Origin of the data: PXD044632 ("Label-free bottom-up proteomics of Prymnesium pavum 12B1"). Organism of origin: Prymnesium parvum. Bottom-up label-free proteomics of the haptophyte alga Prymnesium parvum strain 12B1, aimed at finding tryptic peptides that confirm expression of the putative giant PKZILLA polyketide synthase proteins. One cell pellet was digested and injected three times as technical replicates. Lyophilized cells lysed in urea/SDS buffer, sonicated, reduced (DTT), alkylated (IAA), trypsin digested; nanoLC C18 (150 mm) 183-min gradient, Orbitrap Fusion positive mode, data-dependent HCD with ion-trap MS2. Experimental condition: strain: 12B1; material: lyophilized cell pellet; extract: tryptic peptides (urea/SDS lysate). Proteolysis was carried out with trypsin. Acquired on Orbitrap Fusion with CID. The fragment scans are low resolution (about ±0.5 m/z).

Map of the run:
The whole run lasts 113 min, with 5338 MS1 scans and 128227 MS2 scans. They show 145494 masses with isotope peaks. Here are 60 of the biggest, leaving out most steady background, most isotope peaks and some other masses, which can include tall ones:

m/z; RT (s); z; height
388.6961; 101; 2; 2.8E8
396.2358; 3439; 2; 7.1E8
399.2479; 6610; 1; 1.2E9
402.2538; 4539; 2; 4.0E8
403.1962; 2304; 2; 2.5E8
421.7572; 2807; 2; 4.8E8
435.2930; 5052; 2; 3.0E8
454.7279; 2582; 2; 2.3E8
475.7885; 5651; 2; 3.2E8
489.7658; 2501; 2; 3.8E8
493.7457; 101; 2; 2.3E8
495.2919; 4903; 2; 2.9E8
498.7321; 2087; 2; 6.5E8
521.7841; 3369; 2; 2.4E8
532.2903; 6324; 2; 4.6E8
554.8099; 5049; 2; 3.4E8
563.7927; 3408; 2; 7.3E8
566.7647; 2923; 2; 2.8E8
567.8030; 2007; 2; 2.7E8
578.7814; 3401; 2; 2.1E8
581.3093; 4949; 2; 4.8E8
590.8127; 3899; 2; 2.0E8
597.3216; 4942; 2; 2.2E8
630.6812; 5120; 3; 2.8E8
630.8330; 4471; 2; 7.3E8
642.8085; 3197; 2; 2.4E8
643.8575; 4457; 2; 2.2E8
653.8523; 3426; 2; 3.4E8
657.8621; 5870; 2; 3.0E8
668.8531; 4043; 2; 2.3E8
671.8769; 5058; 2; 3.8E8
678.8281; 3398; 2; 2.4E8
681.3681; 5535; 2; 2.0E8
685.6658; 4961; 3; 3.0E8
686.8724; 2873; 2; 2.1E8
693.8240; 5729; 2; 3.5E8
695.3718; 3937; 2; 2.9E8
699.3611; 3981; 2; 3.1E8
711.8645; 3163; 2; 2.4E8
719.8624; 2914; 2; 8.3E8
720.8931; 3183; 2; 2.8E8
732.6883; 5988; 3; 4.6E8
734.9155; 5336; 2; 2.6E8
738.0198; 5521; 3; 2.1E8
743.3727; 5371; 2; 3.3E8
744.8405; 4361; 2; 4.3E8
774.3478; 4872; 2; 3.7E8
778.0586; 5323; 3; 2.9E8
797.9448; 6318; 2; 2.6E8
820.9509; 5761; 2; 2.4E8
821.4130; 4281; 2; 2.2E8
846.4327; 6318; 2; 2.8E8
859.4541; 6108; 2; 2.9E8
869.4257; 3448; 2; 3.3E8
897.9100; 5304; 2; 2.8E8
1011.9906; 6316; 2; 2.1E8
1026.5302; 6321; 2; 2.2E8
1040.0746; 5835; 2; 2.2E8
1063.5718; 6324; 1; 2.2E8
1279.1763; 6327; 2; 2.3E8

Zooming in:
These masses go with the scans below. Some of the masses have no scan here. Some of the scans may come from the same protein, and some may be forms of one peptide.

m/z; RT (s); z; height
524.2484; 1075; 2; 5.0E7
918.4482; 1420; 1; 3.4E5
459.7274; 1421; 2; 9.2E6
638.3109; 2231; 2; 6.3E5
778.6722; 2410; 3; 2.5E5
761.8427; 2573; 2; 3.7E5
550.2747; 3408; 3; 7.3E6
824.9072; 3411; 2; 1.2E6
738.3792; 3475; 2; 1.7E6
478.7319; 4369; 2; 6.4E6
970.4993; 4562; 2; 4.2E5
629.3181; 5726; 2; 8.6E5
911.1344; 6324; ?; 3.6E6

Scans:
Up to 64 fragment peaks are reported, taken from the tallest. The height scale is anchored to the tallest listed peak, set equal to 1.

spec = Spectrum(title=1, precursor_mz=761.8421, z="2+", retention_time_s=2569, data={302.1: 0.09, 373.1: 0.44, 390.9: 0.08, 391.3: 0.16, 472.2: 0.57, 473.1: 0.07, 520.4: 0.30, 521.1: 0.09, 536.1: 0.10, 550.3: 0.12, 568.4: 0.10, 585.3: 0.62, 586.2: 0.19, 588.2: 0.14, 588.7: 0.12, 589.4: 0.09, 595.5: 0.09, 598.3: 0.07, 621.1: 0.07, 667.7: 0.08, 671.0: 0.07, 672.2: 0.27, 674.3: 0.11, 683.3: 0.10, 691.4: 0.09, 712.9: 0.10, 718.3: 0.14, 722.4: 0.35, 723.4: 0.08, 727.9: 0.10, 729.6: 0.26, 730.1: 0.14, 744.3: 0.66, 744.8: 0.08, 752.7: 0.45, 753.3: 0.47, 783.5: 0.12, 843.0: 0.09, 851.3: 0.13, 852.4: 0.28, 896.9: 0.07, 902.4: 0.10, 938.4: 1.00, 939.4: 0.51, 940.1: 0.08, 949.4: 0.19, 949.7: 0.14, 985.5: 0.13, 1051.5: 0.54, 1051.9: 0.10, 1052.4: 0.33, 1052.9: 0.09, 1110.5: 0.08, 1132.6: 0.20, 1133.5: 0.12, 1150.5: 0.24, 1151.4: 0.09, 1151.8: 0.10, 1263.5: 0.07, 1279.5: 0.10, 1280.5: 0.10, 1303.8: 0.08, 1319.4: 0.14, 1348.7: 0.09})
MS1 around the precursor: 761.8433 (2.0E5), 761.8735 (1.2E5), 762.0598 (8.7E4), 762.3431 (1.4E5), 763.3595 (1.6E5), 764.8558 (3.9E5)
Match: NEEVISETTETDR
Conf.: 0.99
Alternative assignments: nothing close
From: Bardet-Biedl syndrome 2 protein homolog (AB1Y20_004884, A0AB34J0I8)
What each peak is: 373.1: b3+, 391.3: y3+, 472.2: b4+, 473.1: b4+ 13C, 520.4: y4+, 585.3: b5+, 586.2: b5+ 13C, 672.2: b6+, 722.4: y6+, 723.4: y6+ 13C, 753.3: parent-H2O++, 851.3: y7+, 902.4: b8+, 938.4: y8+, 939.4: y8+ 13C, 985.5: b9-H2O+, 1051.5: y9+, 1132.6: b10+, 1150.5: y10+, 1151.4: y10+ 13C, 1279.5: y11+, 1280.5: y11+ 13C, 1348.7: b12+

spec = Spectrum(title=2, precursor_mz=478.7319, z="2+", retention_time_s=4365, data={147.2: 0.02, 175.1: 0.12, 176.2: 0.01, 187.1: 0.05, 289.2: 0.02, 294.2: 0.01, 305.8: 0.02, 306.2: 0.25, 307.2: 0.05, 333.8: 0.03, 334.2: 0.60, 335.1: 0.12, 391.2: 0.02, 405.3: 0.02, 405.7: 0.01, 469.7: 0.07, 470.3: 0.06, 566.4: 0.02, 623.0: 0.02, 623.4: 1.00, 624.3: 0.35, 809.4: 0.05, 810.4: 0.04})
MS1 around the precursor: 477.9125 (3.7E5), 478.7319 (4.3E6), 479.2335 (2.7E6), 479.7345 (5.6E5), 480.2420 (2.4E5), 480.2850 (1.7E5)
Match: FWGSNFAK
Conf.: 0.95
Alternative assignments: nothing close
From: EF-hand domain-containing protein (AB1Y20_017600, A0AB34JNV8)
What each peak is: 147.2: y1+, 306.2: a2+, 334.2: b2+, 391.2: b3+, 469.7: parent-H2O++, 566.4: y5+, 623.4: y6+, 624.3: y6+ 13C, 809.4: y7+, 810.4: b7+

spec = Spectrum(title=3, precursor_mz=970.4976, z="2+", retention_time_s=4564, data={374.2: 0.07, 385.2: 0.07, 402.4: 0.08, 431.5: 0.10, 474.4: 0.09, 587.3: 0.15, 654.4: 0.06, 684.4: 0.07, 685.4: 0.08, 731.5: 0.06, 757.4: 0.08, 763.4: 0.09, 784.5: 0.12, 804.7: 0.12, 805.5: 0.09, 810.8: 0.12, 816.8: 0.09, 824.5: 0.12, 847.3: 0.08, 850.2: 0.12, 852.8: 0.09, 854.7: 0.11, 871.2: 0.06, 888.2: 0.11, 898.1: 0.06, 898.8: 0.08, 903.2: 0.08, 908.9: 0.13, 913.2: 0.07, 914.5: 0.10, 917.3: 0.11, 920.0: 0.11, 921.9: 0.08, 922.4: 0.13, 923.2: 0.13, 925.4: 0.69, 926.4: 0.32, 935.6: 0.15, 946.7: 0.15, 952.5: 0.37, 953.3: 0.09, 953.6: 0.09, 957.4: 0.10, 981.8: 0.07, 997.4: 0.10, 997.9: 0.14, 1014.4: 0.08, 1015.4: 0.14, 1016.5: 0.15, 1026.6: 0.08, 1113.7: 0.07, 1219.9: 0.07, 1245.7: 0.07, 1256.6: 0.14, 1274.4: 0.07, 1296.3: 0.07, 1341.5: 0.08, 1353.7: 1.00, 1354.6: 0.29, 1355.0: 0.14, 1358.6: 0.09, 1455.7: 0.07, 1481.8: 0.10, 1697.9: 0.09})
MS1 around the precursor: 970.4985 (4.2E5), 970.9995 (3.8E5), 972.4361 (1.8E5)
Match: VIVFQPETTPPAEGETPK
Conf.: 0.90
Alternative assignments: nothing close
From: Pantothenate kinase (AB1Y20_019007, A0AB34JT37)
What each peak is: 587.3: b5+, 684.4: b6+, 731.5: y7+, 914.5: b8+, 925.4: y9+, 926.4: y9+ 13C, 997.4: b9-H2O+, 1015.4: b9+, 1026.6: y10+, 1256.6: y12+, 1353.7: y13+, 1354.6: y13+ 13C, 1481.8: y14+

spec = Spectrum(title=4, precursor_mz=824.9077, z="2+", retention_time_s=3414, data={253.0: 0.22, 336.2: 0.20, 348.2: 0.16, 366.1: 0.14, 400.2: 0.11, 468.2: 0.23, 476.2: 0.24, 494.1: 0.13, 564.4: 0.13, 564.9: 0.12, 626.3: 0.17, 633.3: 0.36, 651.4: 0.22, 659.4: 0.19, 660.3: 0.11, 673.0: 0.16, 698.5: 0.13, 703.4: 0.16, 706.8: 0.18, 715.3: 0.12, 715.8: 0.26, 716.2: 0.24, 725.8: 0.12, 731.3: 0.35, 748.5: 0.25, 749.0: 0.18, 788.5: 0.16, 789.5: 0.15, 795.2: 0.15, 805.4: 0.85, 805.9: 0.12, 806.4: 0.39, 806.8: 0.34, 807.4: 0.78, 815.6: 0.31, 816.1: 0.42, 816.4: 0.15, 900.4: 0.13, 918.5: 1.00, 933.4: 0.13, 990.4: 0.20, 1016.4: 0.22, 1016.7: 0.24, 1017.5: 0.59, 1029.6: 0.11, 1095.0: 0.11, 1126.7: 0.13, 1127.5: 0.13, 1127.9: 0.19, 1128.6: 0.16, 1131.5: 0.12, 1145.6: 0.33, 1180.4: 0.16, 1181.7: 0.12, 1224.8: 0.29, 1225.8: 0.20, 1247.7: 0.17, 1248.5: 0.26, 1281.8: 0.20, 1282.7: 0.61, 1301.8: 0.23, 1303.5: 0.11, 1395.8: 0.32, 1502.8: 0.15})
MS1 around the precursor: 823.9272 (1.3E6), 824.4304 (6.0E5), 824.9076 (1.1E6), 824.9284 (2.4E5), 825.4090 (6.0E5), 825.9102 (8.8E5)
Match: FAEGVQVLGDDGDKAK
Conf.: 0.99
Alternative assignments: nothing close
From: EF-hand domain-containing protein (AB1Y20_017600, A0AB34JNV8)
What each peak is: 348.2: b3+, 476.2: a5+, 633.3: y6+, 651.4: y13++, 703.4: a7+, 715.8: y14++, 731.3: b7+, 748.5: y7+, 805.4: y8+, 816.1: parent-H2O++, 900.4: y9-H2O+, 918.5: y9+, 1016.7: b10+, 1017.5: y10+, 1128.6: y11-NH3+, 1131.5: b11+, 1145.6: y11+, 1301.8: y13+, 1303.5: b13+, 1502.8: b15+

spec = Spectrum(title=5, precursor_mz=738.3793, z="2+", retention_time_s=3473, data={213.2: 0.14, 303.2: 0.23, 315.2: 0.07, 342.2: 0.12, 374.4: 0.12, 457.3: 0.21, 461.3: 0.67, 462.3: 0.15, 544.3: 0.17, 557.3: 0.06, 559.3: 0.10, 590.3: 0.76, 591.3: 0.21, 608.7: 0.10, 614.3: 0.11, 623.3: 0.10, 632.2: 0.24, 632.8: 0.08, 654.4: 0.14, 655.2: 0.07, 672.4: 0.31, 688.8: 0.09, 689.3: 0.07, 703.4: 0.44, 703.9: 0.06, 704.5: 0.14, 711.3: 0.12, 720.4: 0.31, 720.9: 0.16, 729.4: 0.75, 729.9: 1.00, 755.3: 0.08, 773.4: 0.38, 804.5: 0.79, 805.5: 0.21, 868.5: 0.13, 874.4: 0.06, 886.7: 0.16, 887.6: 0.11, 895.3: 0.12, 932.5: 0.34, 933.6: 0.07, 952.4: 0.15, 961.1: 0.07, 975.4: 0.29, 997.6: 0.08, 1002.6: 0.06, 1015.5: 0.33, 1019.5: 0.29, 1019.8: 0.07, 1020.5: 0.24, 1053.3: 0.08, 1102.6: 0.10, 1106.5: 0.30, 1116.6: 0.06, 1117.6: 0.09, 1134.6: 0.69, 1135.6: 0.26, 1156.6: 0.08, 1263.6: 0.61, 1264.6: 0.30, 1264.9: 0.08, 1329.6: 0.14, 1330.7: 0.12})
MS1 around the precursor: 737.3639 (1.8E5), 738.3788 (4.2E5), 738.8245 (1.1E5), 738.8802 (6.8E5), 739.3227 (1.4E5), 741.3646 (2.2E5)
Match: VLEDSQTLESAGVK
Conf.: 0.99
Alternative assignments: nothing close
From: UV excision repair protein RAD23 (AB1Y20_016028, A0AB34JYU5)
What each peak is: 213.2: b2+, 303.2: y3+, 342.2: b3+, 374.4: y4+, 457.3: b4+, 461.3: y5+, 462.3: y5+ 13C, 544.3: b5+, 590.3: y6+, 591.3: y6+ 13C, 623.3: y12-H2O++, 632.2: y12++, 654.4: b6-H2O+, 672.4: b6+, 688.8: y13++, 703.4: y7+, 729.4: parent-H2O++, 755.3: b7-H2O+, 773.4: b7+, 804.5: y8+, 805.5: y8+ 13C, 868.5: b8-H2O+, 932.5: y9+, 933.6: y9+ 13C, 997.6: b9-H2O+, 1002.6: y10-NH3+, 1015.5: b9+, 1019.5: y10+, 1102.6: b10+, 1116.6: y11-H2O+, 1117.6: y11-NH3+, 1134.6: y11+, 1135.6: y11+ 13C, 1156.6: b11-NH3+, 1263.6: y12+, 1264.6: y12+ 13C, 1329.6: b13+, 1330.7: b13+ 13C

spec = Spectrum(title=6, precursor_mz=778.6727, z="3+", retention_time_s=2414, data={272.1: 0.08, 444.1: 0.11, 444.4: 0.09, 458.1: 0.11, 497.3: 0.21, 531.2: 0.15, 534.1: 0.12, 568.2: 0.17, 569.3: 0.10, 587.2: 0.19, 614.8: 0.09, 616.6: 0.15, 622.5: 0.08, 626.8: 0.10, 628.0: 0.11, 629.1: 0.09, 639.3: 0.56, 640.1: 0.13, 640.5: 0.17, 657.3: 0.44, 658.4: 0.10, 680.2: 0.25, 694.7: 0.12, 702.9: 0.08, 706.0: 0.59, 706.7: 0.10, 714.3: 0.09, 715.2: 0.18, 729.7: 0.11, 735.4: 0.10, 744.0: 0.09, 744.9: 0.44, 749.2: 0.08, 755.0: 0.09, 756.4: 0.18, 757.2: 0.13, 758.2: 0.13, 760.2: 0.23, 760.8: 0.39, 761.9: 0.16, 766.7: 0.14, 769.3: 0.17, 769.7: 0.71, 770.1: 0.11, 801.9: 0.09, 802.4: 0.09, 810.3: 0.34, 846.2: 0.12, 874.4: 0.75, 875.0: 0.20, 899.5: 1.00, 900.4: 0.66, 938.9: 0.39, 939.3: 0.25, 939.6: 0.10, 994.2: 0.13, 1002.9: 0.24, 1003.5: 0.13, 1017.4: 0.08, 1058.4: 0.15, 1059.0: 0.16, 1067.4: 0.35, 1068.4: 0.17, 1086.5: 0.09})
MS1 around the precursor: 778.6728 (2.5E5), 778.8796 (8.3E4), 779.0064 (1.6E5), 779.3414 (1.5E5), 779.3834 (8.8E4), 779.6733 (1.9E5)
Match: AEEQEQMEQEEQEGKVEQR
Conf.: 0.99
Alternative assignments: nothing close
From: Uncharacterized protein (AB1Y20_003476, A0AB34JEL9)
What each peak is: 458.1: b4+, 531.2: y4+, 587.2: b5+, 616.6: y10++ or b10++, 680.2: y11++, 715.2: b6+, 744.9: y12++, 846.2: b7+, 874.4: y14++, 938.9: y15++, 1002.9: y16++, 1067.4: y17++

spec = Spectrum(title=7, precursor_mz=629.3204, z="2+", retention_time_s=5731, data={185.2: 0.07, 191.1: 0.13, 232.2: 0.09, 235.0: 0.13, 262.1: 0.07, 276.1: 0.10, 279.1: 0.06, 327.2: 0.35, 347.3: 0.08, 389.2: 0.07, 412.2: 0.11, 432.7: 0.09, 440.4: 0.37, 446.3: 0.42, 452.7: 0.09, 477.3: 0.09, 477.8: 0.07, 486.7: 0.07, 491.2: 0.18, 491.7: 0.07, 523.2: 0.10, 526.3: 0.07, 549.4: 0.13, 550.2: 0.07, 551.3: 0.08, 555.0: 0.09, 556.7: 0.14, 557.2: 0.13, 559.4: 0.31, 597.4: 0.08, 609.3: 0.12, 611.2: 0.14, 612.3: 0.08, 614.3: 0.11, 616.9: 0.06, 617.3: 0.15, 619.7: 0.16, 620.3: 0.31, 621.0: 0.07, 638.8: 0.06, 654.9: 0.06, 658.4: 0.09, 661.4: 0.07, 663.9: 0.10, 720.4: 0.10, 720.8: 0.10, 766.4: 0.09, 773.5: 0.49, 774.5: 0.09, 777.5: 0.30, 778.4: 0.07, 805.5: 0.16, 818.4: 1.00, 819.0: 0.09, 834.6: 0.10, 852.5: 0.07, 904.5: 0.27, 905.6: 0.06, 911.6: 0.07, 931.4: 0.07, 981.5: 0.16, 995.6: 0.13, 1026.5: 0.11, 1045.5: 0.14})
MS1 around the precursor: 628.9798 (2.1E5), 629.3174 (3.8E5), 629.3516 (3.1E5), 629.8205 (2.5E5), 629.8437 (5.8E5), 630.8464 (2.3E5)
Match: VLNLPDGWMGR
Conf.: 0.99
Alternative assignments: nothing close
From: Uncharacterized protein (AB1Y20_003476, A0AB34JEL9)
What each peak is: 185.2: a2+, 232.2: y2+, 327.2: b3+, 440.4: b4+, 523.2: y9++, 549.4: y4+, 620.3: parent-H2O++, 818.4: y7+, 931.4: y8+, 1026.5: b9+, 1045.5: y9+

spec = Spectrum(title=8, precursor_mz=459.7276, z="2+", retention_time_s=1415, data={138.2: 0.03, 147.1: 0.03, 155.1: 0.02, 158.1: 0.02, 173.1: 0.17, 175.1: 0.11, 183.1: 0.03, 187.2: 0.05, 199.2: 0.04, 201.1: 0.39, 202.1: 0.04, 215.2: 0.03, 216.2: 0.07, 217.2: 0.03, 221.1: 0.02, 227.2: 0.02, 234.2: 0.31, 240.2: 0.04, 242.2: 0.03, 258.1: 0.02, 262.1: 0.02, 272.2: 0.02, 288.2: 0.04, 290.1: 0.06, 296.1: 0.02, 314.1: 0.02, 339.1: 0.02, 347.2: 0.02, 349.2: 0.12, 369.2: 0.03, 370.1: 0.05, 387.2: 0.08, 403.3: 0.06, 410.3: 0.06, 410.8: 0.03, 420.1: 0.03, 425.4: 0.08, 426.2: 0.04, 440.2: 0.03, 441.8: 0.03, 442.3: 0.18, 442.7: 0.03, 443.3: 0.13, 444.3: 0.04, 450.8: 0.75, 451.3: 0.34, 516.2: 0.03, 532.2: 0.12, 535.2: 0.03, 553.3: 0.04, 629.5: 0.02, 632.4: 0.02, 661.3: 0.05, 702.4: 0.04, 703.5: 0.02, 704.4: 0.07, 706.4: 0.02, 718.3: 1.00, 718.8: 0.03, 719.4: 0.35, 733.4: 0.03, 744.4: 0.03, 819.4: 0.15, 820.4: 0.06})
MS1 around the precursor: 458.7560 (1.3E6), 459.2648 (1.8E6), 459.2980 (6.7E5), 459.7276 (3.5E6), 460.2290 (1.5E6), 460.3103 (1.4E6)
Match: VTGEELDR
Conf.: 0.99
Alternative assignments: nothing close
From: EF-hand domain-containing protein (AB1Y20_017600, A0AB34JNV8)
What each peak is: 158.1: y1-NH3+, 173.1: a2+, 175.1: y1+, 183.1: b2-H2O+, 201.1: b2+, 240.2: b3-H2O+, 258.1: b3+, 272.2: y2-H2O+, 290.1: y2+, 369.2: b4-H2O+, 387.2: b4+, 403.3: y3+, 450.8: parent-H2O++, 516.2: b5+, 532.2: y4+, 629.5: b6+, 661.3: y5+, 718.3: y6+, 744.4: b7+, 819.4: y7+, 820.4: y7+ 13C

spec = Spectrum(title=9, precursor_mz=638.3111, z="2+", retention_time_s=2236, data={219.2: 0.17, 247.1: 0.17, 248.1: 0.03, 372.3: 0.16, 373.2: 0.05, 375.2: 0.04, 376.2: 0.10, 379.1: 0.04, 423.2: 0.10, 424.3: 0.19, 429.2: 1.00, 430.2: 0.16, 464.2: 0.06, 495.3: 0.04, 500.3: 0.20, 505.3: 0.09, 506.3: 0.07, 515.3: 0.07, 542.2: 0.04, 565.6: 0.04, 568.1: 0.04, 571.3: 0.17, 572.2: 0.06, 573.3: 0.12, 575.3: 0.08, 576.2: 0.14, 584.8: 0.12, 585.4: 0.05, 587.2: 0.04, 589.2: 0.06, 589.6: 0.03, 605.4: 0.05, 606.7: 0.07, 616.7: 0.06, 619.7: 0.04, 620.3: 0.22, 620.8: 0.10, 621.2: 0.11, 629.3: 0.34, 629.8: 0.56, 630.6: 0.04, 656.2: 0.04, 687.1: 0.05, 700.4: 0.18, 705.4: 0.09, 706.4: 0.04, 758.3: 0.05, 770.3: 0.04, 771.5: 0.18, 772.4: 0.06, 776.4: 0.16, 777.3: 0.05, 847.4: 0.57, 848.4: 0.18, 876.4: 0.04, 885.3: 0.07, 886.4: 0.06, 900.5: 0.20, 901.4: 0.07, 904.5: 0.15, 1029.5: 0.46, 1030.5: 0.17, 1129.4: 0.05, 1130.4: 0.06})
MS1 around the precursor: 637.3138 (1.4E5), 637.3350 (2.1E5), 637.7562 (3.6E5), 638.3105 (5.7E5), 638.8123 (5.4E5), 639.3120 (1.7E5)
Match: FVEEAEAAGPQK
Conf.: 0.99
Alternative assignments: nothing close
From: Uncharacterized protein (AB1Y20_003476, A0AB34JEL9)
What each peak is: 219.2: a2+, 247.1: b2+, 372.3: y3+, 373.2: y3+ 13C, 376.2: b3+, 429.2: y4+, 430.2: y4+ 13C, 500.3: y5+, 505.3: b4+, 515.3: y10++, 571.3: y6+, 572.2: y6+ 13C, 576.2: b5+, 629.3: parent-H2O++, 700.4: y7+, 705.4: b6+, 706.4: b6+ 13C, 758.3: b7-H2O+, 771.5: y8+, 772.4: y8+ 13C, 776.4: b7+, 777.3: b7+ 13C, 847.4: b8+, 848.4: b8+ 13C, 900.5: y9+, 901.4: y9+ 13C, 904.5: b9+, 1029.5: y10+, 1030.5: y10+ 13C, 1129.4: b11+

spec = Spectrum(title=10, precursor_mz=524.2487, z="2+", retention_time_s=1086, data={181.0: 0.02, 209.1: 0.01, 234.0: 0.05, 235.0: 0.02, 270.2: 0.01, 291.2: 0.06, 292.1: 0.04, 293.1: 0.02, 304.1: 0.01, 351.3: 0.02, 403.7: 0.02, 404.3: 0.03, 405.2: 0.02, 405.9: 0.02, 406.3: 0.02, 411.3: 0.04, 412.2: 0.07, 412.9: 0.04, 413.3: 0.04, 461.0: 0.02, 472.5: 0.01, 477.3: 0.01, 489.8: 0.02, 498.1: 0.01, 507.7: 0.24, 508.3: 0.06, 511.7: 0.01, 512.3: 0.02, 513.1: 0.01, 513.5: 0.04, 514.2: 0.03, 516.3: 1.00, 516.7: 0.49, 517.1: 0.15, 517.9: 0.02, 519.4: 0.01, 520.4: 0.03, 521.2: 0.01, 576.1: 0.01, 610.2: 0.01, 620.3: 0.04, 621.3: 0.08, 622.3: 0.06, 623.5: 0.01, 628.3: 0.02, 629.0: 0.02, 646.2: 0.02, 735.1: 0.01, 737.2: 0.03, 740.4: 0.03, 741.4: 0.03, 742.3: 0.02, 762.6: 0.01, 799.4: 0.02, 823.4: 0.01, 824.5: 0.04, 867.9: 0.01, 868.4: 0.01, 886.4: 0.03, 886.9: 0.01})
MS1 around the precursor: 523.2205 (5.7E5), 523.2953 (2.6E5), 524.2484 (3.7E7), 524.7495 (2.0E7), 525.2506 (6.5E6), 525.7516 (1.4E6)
Match: unidentified

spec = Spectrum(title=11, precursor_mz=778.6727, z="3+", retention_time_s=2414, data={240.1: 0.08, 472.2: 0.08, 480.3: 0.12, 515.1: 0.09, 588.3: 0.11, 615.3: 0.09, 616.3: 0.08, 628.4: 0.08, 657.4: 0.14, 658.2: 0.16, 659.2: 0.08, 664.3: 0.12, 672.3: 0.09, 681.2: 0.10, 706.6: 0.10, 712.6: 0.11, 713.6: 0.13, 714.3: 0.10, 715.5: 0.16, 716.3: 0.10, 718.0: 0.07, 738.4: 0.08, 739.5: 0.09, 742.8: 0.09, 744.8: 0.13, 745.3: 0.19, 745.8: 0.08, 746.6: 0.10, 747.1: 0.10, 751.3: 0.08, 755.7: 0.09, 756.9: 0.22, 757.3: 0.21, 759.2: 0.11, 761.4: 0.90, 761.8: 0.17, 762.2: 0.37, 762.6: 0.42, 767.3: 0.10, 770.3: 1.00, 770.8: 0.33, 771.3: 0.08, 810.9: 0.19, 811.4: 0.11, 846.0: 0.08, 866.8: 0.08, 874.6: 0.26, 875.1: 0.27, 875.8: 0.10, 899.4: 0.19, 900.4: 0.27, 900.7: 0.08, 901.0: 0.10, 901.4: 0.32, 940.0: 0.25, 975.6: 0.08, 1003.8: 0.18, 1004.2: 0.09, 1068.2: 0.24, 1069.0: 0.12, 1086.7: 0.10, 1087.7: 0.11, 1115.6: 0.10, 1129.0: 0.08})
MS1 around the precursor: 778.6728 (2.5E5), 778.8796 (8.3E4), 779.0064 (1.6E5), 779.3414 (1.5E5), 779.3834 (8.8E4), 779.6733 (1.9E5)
The same precursor as scan 6 and at about the same time. Shared peaks include that scan's b6+, y12++ and y14++.
Match: AEEQEQMEQEEQEGKVEQR
Conf.: 0.90
Alternative assignments: nothing close
From: Uncharacterized protein (AB1Y20_003476, A0AB34JEL9)
What each peak is: 681.2: b11++, 715.5: b6+, 744.8: y12++, 810.9: y13++, 874.6: y14++

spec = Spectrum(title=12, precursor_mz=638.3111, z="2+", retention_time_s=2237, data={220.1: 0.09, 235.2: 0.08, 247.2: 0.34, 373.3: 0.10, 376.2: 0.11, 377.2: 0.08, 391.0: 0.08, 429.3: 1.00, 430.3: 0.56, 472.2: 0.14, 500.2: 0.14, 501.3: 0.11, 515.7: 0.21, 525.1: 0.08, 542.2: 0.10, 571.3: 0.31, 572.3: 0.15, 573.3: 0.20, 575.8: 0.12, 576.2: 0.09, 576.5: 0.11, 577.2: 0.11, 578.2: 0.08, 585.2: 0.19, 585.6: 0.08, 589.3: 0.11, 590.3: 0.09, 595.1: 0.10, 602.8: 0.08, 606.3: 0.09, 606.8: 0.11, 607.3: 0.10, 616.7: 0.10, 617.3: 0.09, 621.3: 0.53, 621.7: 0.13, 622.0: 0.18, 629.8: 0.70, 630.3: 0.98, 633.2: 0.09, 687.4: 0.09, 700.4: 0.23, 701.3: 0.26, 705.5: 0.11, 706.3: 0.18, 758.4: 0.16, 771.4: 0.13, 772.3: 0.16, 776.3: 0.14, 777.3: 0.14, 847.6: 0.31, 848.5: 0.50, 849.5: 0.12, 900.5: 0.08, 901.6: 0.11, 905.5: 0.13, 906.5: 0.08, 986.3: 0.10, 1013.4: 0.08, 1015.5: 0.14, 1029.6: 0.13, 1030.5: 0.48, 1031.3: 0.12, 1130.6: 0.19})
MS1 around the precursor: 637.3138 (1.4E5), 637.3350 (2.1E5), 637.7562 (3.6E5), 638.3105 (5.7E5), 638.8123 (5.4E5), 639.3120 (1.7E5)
The same precursor as scan 9 and at about the same time. The peaks in common include that scan's b8+, y4+, y5+, y6+, y7+, y8+, y9+ and y10+.
Match: FVEEAEAAGPQK
Conf.: 0.99
Alternative assignments: nothing close
From: Uncharacterized protein (AB1Y20_003476, A0AB34JEL9)
What each peak is: 247.2: b2+, 376.2: b3+, 429.3: y4+, 500.2: y5+, 571.3: y6+, 572.3: y6+ 13C, 576.2: b5+, 630.3: parent-NH3++, 687.4: b6-H2O+, 700.4: y7+, 705.5: b6+, 758.4: b7-H2O+, 771.4: y8+, 776.3: b7+, 847.6: b8+, 900.5: y9+, 1029.6: y10+

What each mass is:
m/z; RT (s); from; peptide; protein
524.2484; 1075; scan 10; unknown; -
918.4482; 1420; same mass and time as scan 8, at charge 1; VTGEELDR; EF-hand domain-containing protein (A0AB34JNV8)
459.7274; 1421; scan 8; VTGEELDR; EF-hand domain-containing protein (A0AB34JNV8)
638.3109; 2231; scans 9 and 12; FVEEAEAAGPQK; Uncharacterized protein (A0AB34JEL9)
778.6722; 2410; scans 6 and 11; AEEQEQMEQEEQEGKVEQR; Uncharacterized protein (A0AB34JEL9)
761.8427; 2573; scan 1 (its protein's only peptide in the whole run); NEEVISETTETDR; Bardet-Biedl syndrome 2 protein homolog (A0AB34J0I8) (rests on one peptide)
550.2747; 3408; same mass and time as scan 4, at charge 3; FAEGVQVLGDDGDKAK; EF-hand domain-containing protein (A0AB34JNV8)
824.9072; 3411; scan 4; FAEGVQVLGDDGDKAK; EF-hand domain-containing protein (A0AB34JNV8)
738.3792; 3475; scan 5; VLEDSQTLESAGVK; UV excision repair protein RAD23 (A0AB34JYU5)
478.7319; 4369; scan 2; FWGSNFAK; EF-hand domain-containing protein (A0AB34JNV8)
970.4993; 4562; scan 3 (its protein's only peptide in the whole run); VIVFQPETTPPAEGETPK; Pantothenate kinase (A0AB34JT37) (rests on one peptide)
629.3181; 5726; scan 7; VLNLPDGWMGR; Uncharacterized protein (A0AB34JEL9)
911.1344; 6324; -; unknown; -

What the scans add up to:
- Scans 2, 4 and 8: 3 peptides of EF-hand domain-containing protein (AB1Y20_017600, A0AB34JNV8). These scans cover residues 106-129 and 170-177 of its 239 residues.
- Scans 6, 7, 9, 11 and 12: 3 peptides of Uncharacterized protein (AB1Y20_003476, A0AB34JEL9). These scans cover residues 28-46 and 380-402 of its 553 residues.